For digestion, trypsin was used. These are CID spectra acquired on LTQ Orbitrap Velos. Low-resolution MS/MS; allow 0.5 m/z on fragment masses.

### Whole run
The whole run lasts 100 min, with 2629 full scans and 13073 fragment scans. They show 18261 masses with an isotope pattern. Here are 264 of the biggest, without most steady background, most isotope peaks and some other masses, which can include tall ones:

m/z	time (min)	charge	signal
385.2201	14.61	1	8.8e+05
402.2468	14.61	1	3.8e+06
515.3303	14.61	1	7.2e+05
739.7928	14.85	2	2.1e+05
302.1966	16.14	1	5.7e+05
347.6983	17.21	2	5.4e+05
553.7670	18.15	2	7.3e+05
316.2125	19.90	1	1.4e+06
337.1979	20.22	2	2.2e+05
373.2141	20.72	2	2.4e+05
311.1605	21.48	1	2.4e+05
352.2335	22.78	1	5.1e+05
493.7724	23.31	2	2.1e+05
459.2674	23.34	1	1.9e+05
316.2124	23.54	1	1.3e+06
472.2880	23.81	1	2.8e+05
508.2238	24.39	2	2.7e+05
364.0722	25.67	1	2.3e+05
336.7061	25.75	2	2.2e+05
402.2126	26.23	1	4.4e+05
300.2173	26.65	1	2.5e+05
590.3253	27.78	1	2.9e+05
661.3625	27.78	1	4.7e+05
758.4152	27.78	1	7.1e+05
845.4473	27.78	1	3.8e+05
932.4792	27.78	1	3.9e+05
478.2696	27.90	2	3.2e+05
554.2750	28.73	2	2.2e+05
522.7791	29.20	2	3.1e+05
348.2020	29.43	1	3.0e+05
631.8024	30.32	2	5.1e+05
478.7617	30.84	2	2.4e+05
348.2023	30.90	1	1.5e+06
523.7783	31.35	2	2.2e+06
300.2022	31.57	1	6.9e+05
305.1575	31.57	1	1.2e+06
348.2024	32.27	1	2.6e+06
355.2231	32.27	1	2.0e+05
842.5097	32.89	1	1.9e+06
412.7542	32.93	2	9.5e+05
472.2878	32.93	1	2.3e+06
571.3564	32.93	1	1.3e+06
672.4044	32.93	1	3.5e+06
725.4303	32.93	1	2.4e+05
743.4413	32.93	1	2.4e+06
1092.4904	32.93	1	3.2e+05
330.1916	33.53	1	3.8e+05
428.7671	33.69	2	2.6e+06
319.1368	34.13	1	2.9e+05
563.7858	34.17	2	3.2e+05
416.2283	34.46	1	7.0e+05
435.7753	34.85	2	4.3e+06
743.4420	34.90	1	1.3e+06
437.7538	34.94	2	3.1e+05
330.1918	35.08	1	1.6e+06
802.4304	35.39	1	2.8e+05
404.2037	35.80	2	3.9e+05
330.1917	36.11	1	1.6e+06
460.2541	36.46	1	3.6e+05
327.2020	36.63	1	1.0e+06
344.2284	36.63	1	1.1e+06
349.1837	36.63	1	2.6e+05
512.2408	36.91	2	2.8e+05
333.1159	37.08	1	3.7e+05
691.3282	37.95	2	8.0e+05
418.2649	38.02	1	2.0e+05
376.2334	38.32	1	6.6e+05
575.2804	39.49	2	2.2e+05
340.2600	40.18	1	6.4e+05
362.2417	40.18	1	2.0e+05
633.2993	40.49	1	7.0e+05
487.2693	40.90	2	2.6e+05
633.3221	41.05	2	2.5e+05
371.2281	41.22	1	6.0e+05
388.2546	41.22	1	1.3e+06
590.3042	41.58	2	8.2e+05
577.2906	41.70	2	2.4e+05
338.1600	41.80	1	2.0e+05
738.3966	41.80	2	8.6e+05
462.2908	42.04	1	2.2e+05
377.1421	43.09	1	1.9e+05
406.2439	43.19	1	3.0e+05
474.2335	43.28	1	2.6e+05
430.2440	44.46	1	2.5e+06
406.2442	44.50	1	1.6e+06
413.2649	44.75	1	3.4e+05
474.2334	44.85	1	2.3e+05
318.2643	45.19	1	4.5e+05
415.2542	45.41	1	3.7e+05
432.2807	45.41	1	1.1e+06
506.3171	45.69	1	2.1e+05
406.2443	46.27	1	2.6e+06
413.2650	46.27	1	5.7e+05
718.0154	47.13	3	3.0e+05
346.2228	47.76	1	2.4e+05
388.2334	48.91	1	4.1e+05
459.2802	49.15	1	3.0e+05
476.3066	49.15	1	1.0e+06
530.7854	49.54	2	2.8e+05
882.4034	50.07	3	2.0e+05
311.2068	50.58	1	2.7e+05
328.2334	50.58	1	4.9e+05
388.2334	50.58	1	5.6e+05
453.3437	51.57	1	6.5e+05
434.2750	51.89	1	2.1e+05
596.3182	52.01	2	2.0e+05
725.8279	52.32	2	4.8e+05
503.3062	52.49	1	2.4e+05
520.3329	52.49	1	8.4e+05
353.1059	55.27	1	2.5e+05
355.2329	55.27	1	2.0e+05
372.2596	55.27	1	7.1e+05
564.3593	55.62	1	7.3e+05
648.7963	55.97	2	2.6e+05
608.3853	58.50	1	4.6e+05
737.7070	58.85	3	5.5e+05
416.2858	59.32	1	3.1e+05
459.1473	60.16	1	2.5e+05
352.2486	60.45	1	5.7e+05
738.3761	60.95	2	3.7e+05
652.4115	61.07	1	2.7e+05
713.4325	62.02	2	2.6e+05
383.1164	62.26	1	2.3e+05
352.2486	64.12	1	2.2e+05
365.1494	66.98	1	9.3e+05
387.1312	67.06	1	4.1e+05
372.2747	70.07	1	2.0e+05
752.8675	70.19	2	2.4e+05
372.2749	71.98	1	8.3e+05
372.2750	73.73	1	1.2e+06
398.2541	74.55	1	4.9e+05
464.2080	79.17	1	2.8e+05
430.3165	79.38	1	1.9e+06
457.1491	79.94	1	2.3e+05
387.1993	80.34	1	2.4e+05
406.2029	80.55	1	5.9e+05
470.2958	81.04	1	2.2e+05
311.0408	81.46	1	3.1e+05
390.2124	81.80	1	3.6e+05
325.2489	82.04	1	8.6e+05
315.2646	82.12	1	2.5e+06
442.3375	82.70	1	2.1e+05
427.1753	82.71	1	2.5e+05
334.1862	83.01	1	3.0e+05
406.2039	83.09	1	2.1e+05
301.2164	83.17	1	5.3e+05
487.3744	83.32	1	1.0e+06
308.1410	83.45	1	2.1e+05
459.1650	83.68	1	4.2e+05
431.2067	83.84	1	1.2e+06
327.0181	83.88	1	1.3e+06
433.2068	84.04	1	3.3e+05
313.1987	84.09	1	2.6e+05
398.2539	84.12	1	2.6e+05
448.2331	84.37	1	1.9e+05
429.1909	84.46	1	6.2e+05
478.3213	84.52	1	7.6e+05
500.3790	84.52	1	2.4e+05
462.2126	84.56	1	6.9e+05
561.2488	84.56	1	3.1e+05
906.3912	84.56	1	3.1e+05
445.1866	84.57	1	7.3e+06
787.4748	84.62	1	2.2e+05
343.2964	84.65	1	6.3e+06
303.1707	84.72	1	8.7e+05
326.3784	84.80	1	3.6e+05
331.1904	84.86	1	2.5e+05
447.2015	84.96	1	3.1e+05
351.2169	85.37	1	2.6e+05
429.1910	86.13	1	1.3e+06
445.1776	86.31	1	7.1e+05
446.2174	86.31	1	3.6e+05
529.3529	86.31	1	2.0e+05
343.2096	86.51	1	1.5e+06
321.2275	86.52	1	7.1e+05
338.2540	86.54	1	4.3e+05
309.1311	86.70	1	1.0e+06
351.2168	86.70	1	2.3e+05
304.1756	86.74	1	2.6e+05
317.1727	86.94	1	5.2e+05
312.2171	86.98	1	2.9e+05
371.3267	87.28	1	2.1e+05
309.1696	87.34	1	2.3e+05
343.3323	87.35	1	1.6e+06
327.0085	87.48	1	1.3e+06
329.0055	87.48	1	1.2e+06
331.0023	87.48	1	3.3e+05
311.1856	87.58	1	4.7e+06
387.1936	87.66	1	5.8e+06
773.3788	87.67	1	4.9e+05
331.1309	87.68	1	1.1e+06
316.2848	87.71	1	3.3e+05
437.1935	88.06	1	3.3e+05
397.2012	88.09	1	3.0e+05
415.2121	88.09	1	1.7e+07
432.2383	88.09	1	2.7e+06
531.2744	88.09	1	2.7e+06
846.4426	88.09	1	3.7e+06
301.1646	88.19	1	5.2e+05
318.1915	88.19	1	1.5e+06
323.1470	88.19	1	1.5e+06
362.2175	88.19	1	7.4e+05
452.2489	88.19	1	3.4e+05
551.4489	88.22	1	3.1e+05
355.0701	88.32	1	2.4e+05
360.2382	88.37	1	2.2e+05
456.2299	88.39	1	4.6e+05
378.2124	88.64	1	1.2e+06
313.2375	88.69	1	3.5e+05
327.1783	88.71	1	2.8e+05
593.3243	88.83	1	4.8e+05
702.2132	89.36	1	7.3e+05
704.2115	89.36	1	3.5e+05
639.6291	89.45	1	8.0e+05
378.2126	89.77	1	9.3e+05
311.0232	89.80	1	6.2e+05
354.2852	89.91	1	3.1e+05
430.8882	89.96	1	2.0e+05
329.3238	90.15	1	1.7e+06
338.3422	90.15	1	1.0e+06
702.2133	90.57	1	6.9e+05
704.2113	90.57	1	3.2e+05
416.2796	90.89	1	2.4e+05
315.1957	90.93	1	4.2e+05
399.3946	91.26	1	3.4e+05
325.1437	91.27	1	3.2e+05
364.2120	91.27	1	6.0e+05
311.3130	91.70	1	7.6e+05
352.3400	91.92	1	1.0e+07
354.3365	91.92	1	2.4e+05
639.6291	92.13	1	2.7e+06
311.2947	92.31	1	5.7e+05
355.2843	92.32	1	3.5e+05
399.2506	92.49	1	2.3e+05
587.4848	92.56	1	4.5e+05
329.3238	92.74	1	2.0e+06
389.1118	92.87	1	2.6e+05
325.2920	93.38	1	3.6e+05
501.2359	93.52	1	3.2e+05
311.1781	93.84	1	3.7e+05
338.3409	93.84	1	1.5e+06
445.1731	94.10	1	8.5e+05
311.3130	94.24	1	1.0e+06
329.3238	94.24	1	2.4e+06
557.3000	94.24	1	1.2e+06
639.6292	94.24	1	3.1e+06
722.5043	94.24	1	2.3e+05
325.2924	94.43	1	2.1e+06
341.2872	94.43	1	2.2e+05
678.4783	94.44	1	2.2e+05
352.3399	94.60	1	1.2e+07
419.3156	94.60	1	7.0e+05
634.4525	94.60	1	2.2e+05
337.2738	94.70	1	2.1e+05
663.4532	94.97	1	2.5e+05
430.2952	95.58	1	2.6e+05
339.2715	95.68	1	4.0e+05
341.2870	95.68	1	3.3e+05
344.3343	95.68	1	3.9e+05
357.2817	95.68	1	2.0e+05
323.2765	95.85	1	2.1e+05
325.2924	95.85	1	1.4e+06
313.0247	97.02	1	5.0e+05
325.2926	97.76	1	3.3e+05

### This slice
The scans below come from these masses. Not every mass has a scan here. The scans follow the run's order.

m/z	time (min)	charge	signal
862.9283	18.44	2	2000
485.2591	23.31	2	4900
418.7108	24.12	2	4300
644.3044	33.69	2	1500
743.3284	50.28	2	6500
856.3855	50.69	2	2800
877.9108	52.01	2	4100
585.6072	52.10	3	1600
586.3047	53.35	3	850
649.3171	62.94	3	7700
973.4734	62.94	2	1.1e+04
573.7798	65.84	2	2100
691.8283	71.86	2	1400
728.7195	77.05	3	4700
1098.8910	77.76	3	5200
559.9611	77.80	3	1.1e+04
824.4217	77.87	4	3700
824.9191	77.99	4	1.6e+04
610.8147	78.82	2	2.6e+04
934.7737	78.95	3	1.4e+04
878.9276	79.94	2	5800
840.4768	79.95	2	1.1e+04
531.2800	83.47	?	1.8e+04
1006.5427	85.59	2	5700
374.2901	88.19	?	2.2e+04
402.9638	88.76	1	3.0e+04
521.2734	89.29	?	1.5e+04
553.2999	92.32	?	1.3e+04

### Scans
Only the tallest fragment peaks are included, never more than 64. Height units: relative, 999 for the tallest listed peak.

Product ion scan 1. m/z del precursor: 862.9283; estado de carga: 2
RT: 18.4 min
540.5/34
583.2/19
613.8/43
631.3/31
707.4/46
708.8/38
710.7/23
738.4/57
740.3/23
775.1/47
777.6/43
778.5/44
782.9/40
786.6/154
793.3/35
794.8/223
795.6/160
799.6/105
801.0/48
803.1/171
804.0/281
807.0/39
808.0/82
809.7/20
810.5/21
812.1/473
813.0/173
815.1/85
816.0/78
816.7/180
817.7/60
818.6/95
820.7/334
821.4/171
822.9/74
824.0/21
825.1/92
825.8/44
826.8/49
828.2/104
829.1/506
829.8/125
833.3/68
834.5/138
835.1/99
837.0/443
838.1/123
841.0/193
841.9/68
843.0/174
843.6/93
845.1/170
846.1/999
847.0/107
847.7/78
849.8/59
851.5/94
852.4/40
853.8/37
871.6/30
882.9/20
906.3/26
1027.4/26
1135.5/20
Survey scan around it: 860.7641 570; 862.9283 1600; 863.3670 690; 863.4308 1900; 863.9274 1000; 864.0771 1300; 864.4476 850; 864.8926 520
Peak identities: no ion series assigned
Best candidate: not identified

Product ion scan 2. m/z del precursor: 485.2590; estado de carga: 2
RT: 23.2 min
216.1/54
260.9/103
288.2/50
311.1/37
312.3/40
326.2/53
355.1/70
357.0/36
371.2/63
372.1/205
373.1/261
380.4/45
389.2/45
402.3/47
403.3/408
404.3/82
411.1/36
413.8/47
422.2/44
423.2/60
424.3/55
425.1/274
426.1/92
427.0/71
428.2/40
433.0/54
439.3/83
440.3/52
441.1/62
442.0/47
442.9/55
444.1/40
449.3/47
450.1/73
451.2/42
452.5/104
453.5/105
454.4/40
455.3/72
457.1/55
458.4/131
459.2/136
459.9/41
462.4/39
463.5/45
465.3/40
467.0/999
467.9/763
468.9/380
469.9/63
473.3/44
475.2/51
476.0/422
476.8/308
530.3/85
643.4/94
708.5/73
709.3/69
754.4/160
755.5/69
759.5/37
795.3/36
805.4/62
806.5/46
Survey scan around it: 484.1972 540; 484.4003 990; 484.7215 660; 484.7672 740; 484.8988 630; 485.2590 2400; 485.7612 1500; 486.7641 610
Peak identities: no ion series assigned
Best candidate: unidentified

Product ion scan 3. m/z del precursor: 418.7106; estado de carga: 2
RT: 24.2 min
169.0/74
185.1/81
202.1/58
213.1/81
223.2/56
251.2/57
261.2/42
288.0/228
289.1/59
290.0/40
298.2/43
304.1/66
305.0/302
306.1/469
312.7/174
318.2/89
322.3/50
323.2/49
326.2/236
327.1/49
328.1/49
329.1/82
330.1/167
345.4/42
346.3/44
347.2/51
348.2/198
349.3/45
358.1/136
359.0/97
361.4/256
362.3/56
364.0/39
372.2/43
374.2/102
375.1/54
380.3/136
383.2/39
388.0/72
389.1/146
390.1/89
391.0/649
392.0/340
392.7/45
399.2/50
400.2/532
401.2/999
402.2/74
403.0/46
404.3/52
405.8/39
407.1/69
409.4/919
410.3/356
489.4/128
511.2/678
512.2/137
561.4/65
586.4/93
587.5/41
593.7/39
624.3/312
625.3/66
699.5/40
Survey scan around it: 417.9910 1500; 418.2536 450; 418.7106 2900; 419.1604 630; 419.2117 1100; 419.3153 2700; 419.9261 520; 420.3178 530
Peak identities: 261.2 y2, 348.2 y3, 511.2 y4, 624.3 y5, 312.7 y5++, 361.4 y6++, 213.1 b2, 326.2 b3, 185.1 a2, 298.2 a3, 409.4 parent-H2O++, 512.2 y4 isotope, 625.3 y5 isotope
Best candidate: DPIYSNK (very high)

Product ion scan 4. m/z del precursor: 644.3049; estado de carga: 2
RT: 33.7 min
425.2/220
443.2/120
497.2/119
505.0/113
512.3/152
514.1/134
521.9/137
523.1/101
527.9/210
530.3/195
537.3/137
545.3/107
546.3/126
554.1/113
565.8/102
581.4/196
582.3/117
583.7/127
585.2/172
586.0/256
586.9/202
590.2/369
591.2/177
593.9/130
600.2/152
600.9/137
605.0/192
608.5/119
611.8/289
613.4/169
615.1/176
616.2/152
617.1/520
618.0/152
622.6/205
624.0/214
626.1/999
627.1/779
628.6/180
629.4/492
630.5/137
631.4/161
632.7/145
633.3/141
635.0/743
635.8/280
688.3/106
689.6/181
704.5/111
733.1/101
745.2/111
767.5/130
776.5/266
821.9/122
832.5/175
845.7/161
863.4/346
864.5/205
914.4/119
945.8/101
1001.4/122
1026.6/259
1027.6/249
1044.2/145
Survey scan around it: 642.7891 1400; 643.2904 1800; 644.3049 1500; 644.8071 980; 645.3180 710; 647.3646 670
Peak identities: 443.2 y4, 590.2 y5, 689.6 y6, 776.5 y7, 863.4 y8, 1026.6 y9, 425.2 b3, 512.3 b4, 635.0 parent-H2O++, 591.2 y5 isotope, 864.5 y8 isotope
Best candidate: FNYSSVM[Oxidation]QAPK (very high)

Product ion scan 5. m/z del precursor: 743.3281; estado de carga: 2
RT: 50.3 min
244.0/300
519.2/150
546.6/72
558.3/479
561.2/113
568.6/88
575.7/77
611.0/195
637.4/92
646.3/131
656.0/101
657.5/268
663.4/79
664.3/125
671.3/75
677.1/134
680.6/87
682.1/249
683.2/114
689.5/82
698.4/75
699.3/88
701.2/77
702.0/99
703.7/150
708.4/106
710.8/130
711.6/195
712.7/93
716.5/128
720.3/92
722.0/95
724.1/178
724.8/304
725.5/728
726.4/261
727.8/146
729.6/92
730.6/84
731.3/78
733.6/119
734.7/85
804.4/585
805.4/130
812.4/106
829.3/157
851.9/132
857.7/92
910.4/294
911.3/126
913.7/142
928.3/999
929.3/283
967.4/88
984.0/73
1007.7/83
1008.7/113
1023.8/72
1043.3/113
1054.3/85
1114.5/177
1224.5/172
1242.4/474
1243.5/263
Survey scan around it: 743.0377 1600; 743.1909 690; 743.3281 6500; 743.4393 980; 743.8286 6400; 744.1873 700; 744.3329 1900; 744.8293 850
Peak identities: 244.0 y2, 558.3 y5, 657.5 y6, 804.4 y7, 967.4 y8, 1054.3 y9, 519.2 b5, 682.1 b6, 829.3 b7, 928.3 b8, 1043.3 b9, 1114.5 b10, 1242.4 b11, 664.3 b6-H2O, 812.4 b7-NH3, 910.4 b8-H2O, 1224.5 b11-H2O, 683.2 b6 isotope, 805.4 y7 isotope, 929.3 b8 isotope, 1243.5 b11 isotope
Best candidate: SQSESYFVDAQPQ (very high)

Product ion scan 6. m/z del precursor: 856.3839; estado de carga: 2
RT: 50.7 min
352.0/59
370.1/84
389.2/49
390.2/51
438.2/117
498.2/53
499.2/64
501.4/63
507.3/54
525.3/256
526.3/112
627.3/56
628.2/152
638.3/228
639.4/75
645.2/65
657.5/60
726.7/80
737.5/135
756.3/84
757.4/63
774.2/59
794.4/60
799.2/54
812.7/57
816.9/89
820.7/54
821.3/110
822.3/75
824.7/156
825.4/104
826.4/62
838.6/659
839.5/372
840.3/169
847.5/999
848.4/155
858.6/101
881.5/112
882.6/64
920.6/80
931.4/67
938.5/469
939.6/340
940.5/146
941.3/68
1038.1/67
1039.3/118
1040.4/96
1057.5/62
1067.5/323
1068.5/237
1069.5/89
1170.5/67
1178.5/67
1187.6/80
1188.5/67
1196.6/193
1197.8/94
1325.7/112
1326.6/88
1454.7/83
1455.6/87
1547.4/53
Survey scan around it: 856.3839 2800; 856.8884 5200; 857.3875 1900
Peak identities: 438.2 y4, 525.3 y5, 638.3 y6, 737.5 y7, 881.5 y9, 938.5 y10, 1067.5 y11, 1196.6 y12, 1325.7 y13, 1454.7 y14, 645.2 b5, 1187.6 b11, 507.3 y5-H2O, 1178.5 y12-H2O, 370.1 b3-NH3, 498.2 b4-H2O, 499.2 b4-NH3, 627.3 b5-H2O, 628.2 b5-NH3, 756.3 b6-H2O, 1057.5 b10-NH3, 1170.5 b11-NH3, 847.5 parent-H2O++, 526.3 y5 isotope, 639.4 y6 isotope, 882.6 y9 isotope, 939.6 y10 isotope, 1068.5 y11 isotope, 1188.5 b11 isotope, 1197.8 y12 isotope, 1326.6 y13 isotope, 1455.6 y14 isotope
Best candidate: QEEEEEGGSVLSGFSK (very high)

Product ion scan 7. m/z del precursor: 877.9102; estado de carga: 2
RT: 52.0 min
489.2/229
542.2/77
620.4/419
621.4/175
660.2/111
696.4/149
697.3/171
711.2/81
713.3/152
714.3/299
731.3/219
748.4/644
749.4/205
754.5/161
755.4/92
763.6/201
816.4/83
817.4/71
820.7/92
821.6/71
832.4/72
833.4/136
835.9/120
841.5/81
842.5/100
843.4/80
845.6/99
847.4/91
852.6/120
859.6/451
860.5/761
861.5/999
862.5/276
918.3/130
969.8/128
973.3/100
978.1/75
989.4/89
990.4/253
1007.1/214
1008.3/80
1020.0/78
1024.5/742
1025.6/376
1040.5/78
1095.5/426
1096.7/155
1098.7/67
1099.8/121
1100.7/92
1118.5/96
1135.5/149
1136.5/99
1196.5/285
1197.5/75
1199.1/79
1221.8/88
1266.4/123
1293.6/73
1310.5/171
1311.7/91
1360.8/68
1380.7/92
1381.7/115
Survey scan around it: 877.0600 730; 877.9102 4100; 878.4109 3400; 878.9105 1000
Peak identities: 489.2 y4, 620.4 y5, 748.4 y6, 861.5 y7, 1024.5 y8, 1095.5 y9, 1196.5 y10, 1310.5 y11, 763.6 y13++, 660.2 b6, 731.3 b7, 1135.5 b10, 1266.4 b11, 1293.6 y11-NH3, 542.2 b5-NH3, 713.3 b7-H2O, 714.3 b7-NH3, 989.4 b9-H2O, 990.4 b9-NH3, 1118.5 b10-NH3, 621.4 y5 isotope, 749.4 y6 isotope, 862.5 y7 isotope, 1025.6 y8 isotope, 1096.7 y9 isotope, 1136.5 b10 isotope, 1197.5 y10 isotope, 1311.7 y11 isotope
Best candidate: DNSQNTAYLQMNSLR (very high)

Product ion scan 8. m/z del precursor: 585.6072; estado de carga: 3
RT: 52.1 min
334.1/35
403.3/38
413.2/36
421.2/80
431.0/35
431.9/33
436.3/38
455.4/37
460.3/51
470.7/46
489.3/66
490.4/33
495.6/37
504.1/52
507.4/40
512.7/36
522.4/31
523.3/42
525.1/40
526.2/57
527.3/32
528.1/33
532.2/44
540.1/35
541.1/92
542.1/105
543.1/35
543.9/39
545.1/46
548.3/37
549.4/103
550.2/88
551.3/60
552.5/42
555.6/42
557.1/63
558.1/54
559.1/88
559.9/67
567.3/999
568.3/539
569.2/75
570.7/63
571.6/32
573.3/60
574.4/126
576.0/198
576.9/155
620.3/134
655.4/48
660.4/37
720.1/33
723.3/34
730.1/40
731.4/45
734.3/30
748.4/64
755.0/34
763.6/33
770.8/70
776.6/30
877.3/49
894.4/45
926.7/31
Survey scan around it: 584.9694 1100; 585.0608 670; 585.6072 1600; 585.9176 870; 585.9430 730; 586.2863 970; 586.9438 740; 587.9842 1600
Same neutral mass as scan 7, in a different charge state and at about the same time. The peaks in common include scan 7's b6, y4, y5 and y6.
Peak identities: 489.3 y4, 620.3 y5, 748.4 y6, 660.4 b6, 894.4 b8, 541.1 b5-H2O, 542.1 b5-NH3, 559.1 b5 or b10-H2O++, 543.1 b5-NH3 isotope
Best candidate: DNSQNTAYLQMNSLR (very high)

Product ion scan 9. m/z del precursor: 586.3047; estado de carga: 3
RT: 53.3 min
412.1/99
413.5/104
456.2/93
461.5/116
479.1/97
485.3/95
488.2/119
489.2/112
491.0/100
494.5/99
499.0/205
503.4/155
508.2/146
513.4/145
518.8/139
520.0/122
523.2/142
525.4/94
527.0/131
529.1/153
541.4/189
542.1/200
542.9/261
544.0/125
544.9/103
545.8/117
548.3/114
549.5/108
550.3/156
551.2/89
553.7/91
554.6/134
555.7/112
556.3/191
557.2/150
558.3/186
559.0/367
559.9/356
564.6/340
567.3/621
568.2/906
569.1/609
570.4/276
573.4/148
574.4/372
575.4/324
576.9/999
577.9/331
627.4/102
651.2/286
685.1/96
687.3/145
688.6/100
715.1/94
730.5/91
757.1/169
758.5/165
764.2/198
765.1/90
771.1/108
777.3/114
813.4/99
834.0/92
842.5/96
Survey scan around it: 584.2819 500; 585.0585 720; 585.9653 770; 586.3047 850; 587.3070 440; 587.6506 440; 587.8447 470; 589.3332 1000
Peak identities: 503.4 y4, 574.4 y5, 570.4 b5, 627.4 b12++, 485.3 b9++ or y4-H2O
Best candidate: INIDNDGNLNVAIENK isolated at M+1 (very low)

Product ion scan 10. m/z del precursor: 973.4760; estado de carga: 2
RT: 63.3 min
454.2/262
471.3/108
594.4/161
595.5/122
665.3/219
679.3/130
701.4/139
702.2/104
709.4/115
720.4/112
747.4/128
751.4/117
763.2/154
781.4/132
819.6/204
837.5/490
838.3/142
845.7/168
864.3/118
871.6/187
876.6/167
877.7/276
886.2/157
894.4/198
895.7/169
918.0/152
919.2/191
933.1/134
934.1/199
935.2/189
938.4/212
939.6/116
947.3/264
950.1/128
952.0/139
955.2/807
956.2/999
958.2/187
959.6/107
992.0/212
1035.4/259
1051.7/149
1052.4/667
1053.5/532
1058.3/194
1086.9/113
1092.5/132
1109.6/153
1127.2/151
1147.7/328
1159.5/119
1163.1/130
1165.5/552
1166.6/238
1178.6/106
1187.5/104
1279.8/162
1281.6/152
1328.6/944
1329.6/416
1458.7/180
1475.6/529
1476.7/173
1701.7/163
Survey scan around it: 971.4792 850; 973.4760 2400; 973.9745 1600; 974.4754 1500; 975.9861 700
Peak identities: 594.4 y5, 665.3 y6, 837.5 y8, 938.4 y9, 1052.4 y10, 1165.5 y11, 1328.6 y12, 1475.6 y13, 471.3 b5, 781.4 b7, 894.4 b8, 1109.6 b10, 1281.6 b12, 1035.4 y10-NH3, 454.2 b5-NH3, 1092.5 b10-NH3, 763.2 y7-NH3 or b7-H2O, 939.6 y9 isotope, 1053.5 y10 isotope, 1329.6 y12 isotope, 1476.7 y13 isotope
Best candidate: GVSQVFYLNTGDASNFAR (very high)

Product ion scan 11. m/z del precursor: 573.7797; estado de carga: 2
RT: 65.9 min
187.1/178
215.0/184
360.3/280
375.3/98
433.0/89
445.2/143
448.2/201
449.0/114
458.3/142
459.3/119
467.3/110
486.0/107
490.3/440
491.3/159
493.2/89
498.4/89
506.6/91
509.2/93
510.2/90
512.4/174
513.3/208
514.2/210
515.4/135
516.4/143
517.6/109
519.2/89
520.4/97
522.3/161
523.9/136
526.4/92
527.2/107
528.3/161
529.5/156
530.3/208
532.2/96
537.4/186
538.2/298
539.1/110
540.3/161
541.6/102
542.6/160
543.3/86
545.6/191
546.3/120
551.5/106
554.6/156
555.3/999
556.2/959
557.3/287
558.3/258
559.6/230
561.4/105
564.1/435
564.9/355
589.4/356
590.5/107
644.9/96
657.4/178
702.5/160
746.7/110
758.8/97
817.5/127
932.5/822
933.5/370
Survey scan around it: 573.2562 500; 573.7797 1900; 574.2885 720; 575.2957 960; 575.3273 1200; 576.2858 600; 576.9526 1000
Peak identities: 375.3 y3, 490.3 y4, 589.4 y5, 702.5 y6, 817.5 y7, 932.5 y8, 516.4 y9++, 215.0 b2, 445.2 b4, 657.4 b6, 540.3 b5-H2O, 187.1 a2, 491.3 y4 isotope, 590.5 y5 isotope, 933.5 y8 isotope
Best candidate: DVDDLVDDIK (very high)

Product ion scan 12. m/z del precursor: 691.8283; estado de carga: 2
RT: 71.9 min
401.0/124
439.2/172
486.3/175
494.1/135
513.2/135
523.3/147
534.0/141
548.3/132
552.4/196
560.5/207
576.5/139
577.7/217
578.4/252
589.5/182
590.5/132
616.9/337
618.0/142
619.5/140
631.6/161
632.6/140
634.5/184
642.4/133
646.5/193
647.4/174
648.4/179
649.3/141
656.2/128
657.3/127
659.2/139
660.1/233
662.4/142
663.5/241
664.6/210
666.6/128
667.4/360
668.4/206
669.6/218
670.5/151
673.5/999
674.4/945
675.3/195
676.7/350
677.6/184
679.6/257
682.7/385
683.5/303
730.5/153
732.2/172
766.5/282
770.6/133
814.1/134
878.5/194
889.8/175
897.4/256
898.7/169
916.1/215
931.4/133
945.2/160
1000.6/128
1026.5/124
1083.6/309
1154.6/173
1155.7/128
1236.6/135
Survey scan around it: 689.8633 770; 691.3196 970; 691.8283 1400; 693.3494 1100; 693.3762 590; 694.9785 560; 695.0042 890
Peak identities: 439.2 y3, 552.4 y4, 667.4 y5, 766.5 y6, 897.4 y7, 1026.5 y8, 1083.6 y9, 1154.6 y10, 634.5 y11++, 486.3 b5, 1236.6 b11, 682.7 parent-H2O++, 668.4 y5 isotope, 1155.7 y10 isotope
Best candidate: DLAGEMVDLYEK (very high)

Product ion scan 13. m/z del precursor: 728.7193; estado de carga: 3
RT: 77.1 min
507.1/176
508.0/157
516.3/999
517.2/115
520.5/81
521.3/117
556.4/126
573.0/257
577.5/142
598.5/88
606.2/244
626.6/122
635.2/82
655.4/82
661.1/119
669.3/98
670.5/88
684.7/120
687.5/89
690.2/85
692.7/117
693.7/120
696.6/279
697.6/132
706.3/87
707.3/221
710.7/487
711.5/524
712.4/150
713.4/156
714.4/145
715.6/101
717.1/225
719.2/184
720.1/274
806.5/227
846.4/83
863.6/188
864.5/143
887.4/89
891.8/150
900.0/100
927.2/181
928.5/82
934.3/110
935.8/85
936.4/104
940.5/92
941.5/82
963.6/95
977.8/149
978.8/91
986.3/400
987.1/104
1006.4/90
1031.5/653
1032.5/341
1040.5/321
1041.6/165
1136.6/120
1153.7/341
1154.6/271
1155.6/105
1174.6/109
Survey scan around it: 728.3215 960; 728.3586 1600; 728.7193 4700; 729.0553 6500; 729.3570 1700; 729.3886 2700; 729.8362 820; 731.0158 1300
Peak identities: 606.2 y5, 719.2 y6, 806.5 y7, 863.6 y8, 934.3 y9, 1031.5 y10, 516.3 y10++, 573.0 y11++, 900.0 y17++, 935.8 y18++, 986.3 y19++, 556.4 b6, 669.3 b7, 1040.5 b10, 1153.7 b11, 577.5 b11++, 690.2 b14++, 1032.5 y10 isotope, 1041.6 b10 isotope, 1154.6 b11 isotope
Best candidate: NVTAGLIEEILPAGSIDNTTR (very high)

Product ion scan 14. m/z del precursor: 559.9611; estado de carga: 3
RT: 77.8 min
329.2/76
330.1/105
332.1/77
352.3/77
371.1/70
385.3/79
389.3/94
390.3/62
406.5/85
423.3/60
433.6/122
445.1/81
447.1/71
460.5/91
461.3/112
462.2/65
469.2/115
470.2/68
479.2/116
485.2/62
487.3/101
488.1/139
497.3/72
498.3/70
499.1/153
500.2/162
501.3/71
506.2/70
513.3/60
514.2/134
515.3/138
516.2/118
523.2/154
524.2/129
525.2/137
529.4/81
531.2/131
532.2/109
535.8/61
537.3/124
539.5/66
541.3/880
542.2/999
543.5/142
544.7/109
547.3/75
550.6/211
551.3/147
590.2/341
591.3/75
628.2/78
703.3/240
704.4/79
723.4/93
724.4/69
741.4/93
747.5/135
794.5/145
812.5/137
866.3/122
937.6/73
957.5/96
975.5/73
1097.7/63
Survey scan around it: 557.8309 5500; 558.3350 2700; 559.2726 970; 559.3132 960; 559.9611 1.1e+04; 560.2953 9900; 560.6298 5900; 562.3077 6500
Peak identities: 332.1 y3, 461.3 y4, 590.2 y5, 703.3 y6, 352.3 y6++, 866.3 y7, 937.6 y8, 469.2 y8++, 747.5 y14++, 385.3 b4, 628.2 b7, 741.4 b8, 371.1 b8++, 812.5 b9, 975.5 b10, 488.1 b10++, 544.7 b11++, 723.4 b8-H2O, 479.2 b10-H2O++, 535.8 b11-H2O++, 591.3 y5 isotope, 704.4 y6 isotope
Best candidate: IATVGDAIAYIEENAK (very high)

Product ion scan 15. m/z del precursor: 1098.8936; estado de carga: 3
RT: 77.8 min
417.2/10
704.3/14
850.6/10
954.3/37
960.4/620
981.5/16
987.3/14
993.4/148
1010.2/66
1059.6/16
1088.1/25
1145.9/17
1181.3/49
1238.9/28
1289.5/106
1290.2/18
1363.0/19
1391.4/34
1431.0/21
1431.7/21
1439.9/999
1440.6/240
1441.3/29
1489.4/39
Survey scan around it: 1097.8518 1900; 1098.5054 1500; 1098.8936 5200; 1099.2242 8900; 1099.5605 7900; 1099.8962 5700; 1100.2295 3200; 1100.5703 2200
Peak identities: 1010.2 y19++, 1088.1 y21++, 1181.3 y23++, 1238.9 y24++, 1289.5 y25++, 1391.4 y27++, 1439.9 y28++, 960.4 y28+++, 1489.4 y29++, 993.4 y29+++, 417.2 b4, 1431.0 y28-H2O++, 954.3 y28-H2O+++
Best candidate: AFVVPGFTDADGVGYVAQGEGVLTVIENGEKR (high)

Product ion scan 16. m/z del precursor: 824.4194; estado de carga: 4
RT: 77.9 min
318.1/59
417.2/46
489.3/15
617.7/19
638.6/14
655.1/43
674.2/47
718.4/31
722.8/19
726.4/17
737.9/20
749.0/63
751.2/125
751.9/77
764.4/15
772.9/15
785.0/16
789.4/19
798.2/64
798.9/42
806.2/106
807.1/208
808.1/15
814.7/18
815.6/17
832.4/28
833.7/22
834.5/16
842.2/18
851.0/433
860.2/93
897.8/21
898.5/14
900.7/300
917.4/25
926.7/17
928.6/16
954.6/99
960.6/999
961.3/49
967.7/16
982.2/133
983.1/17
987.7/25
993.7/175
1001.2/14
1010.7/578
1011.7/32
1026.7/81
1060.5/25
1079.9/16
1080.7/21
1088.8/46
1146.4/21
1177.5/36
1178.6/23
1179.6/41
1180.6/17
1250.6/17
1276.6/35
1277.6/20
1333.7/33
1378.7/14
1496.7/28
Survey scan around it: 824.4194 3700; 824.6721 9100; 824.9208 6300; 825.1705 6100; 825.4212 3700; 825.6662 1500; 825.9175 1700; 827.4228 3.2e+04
Peak identities: 751.2 y14++, 860.2 y25+++, 960.6 y28+++, 1026.7 y30+++, 318.1 b3, 417.2 b4, 718.4 b7, 1177.5 b12, 1276.6 b13, 1333.7 b14, 1496.7 b15, 798.2 b16++, 897.8 b18++, 954.6 y28-NH3+++ or y28-H2O+++, 1178.6 b12 isotope, 1277.6 b13 isotope
Best candidate: AFVVPGFTDADGVGYVAQGEGVLTVIENGEKR (high)

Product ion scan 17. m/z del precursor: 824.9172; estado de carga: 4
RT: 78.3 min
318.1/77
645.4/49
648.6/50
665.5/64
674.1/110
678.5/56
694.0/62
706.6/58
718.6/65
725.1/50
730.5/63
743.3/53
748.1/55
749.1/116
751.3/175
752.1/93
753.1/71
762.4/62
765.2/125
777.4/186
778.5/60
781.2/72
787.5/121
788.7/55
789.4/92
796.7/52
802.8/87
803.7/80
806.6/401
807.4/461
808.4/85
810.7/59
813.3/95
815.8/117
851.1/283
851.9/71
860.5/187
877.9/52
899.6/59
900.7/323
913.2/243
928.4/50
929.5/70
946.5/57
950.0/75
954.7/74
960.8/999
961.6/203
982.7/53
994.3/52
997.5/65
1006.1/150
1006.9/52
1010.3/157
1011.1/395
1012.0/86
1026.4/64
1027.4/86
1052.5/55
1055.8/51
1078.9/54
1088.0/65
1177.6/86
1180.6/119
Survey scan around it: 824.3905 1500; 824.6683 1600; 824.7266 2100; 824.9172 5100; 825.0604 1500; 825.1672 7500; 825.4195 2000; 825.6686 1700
Peak identities: 815.8 y15++, 851.1 y16++, 900.7 y17++, 674.1 y19+++, 860.5 y25+++, 960.8 y28+++, 318.1 b3, 718.6 b7, 1177.6 b12, 749.1 b15++, 789.4 b16-H2O++, 1010.3 y19++ or b21-H2O++
Best candidate: AFVVPGFTDADGVGYVAQGEGVLTVIEN[Deamidated]GEKR isolated at M+1 (moderate); else AFVVPGFTDADGVGYVAQ[Deamidated]GEGVLTVIEN[Deamidated]GEKR (very low)
Either deamidation, or the instrument picked a heavier isotope.

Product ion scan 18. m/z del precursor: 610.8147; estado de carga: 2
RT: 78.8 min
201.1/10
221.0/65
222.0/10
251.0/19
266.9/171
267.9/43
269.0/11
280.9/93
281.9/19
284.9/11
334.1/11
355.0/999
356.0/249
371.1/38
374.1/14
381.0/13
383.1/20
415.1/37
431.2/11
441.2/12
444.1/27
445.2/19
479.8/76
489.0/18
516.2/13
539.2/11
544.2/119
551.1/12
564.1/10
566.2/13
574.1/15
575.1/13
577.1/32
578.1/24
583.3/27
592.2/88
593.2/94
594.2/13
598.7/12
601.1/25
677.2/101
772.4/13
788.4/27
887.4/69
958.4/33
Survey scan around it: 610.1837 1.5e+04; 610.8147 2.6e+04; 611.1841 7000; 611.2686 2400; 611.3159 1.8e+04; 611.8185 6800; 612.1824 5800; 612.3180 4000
Peak identities: 677.2 y6, 544.2 b5, 788.4 b7, 887.4 b8, 958.4 b9, 415.1 y4-H2O
Best candidate: IM[Oxidation]GLLPFVAED (high)

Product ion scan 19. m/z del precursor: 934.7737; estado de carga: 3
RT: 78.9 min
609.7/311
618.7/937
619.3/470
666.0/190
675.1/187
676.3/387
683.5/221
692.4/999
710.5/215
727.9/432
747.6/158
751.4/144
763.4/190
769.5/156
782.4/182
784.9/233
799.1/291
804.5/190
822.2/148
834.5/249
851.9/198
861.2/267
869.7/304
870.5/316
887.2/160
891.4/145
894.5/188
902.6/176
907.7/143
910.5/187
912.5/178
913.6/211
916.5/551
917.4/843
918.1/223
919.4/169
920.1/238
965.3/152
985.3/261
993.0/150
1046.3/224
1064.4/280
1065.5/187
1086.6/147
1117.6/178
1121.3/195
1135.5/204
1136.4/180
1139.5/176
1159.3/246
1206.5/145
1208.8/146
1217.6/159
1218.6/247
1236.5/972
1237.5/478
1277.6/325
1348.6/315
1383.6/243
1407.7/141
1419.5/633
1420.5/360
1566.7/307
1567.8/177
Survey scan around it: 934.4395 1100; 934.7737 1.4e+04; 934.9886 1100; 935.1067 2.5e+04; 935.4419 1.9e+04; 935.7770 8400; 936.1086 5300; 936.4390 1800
Peak identities: 619.3 y6, 676.3 y7, 1139.5 y12, 1236.5 y13, 618.7 y13++, 1383.6 y14, 692.4 y14++, 727.9 y15++, 763.4 y16++, 799.1 y17++, 834.5 y18++, 869.7 y19++, 993.0 y21++, 965.3 b8, 1135.5 b10, 1206.5 b11, 1277.6 b12, 1348.6 b13, 1419.5 b14, 710.5 b14++, 1566.7 b15, 917.4 y10-H2O, 910.5 y20-H2O++, 851.9 b17-H2O++, 1218.6 y13-H2O or y25++, 1136.4 b10 isotope, 1237.5 y13 isotope, 1420.5 b14 isotope, 1567.8 b15 isotope
Best candidate: GFYTYDAFVAAAAAFPGFGTTGSADAQK (very high)

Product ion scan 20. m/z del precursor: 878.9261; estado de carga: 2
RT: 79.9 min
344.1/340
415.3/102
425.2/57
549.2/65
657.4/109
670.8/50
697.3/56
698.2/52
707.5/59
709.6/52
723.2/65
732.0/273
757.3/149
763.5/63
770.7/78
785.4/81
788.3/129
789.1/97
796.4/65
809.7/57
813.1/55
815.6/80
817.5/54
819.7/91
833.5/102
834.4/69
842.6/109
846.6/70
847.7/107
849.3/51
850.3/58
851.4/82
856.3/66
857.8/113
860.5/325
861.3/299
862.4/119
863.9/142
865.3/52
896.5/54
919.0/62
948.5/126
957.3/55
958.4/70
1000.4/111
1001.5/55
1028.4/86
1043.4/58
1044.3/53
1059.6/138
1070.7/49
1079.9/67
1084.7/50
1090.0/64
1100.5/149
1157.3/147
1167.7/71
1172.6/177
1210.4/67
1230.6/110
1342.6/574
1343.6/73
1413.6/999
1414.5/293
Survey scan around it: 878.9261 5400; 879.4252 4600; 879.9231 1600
Peak identities: 344.1 y3, 415.3 y4, 757.3 y7, 1100.5 y10, 657.4 b6, 1000.4 b9, 1342.6 b12, 1413.6 b13, 1001.5 b9 isotope, 1343.6 b12 isotope, 1414.5 b13 isotope
Best candidate: DVDDLVDDIKDVAPEV (high)

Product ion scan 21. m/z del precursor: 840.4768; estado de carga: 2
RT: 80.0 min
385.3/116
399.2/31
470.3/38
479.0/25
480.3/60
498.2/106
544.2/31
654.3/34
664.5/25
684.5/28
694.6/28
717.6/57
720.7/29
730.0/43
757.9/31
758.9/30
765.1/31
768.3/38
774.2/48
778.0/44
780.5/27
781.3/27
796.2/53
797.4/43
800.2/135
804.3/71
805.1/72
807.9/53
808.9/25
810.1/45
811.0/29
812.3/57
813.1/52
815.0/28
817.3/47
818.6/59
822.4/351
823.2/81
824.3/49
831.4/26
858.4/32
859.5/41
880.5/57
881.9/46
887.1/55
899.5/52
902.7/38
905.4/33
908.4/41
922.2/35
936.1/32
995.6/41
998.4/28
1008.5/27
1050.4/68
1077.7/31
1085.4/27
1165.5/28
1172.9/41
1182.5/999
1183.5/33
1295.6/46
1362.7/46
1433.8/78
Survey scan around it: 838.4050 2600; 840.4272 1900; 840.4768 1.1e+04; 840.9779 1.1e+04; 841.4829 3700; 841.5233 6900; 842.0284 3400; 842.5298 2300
Peak identities: 544.2 y5, 800.2 y7, 899.5 y8, 1182.5 y10, 1295.6 y11, 385.3 b4, 498.2 b5, 880.5 b8, 1008.5 b9, 1362.7 b12, 1433.8 b13, 654.3 y6-H2O, 1165.5 y10-NH3, 480.3 b5-H2O, 470.3 a5, 1183.5 y10 isotope
Best candidate: VTALIPWVQQILANN (very high)

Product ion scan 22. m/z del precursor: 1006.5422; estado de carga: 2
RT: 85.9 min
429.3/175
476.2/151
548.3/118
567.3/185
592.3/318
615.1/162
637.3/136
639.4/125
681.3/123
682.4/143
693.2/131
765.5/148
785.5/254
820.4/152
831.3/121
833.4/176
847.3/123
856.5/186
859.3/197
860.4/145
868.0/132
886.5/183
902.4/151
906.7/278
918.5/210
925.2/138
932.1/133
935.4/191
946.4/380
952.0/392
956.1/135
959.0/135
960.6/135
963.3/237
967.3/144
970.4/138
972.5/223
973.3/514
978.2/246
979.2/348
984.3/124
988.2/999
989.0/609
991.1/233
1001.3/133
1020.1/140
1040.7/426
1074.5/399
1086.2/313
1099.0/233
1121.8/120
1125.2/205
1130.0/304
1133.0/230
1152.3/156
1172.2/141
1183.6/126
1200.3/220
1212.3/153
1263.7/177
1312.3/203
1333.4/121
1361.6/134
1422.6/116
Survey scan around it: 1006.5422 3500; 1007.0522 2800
Peak identities: no ion series assigned
Best candidate: no peptide assigned

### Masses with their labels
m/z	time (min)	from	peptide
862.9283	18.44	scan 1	unknown
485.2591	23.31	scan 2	unknown
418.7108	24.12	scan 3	DPIYSNK
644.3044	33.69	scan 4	FNYSSVM[Oxidation]QAPK
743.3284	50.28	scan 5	SQSESYFVDAQPQ
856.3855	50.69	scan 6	QEEEEEGGSVLSGFSK
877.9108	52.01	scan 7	DNSQNTAYLQMNSLR
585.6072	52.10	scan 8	DNSQNTAYLQMNSLR
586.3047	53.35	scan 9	INIDNDGNLNVAIENK isolated at M+1 (only a guess)
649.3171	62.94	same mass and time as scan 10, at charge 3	GVSQVFYLNTGDASNFAR
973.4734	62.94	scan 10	GVSQVFYLNTGDASNFAR
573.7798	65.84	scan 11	DVDDLVDDIK
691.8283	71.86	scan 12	DLAGEMVDLYEK
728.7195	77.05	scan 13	NVTAGLIEEILPAGSIDNTTR
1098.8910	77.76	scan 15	AFVVPGFTDADGVGYVAQGEGVLTVIENGEKR
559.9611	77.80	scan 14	IATVGDAIAYIEENAK
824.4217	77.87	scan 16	AFVVPGFTDADGVGYVAQGEGVLTVIENGEKR
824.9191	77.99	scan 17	AFVVPGFTDADGVGYVAQGEGVLTVIEN[Deamidated]GEKR isolated at M+1 (uncertain)
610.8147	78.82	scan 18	IM[Oxidation]GLLPFVAED
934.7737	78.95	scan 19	GFYTYDAFVAAAAAFPGFGTTGSADAQK
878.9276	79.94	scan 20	DVDDLVDDIKDVAPEV
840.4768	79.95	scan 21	VTALIPWVQQILANN
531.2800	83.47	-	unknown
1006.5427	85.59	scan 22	unknown
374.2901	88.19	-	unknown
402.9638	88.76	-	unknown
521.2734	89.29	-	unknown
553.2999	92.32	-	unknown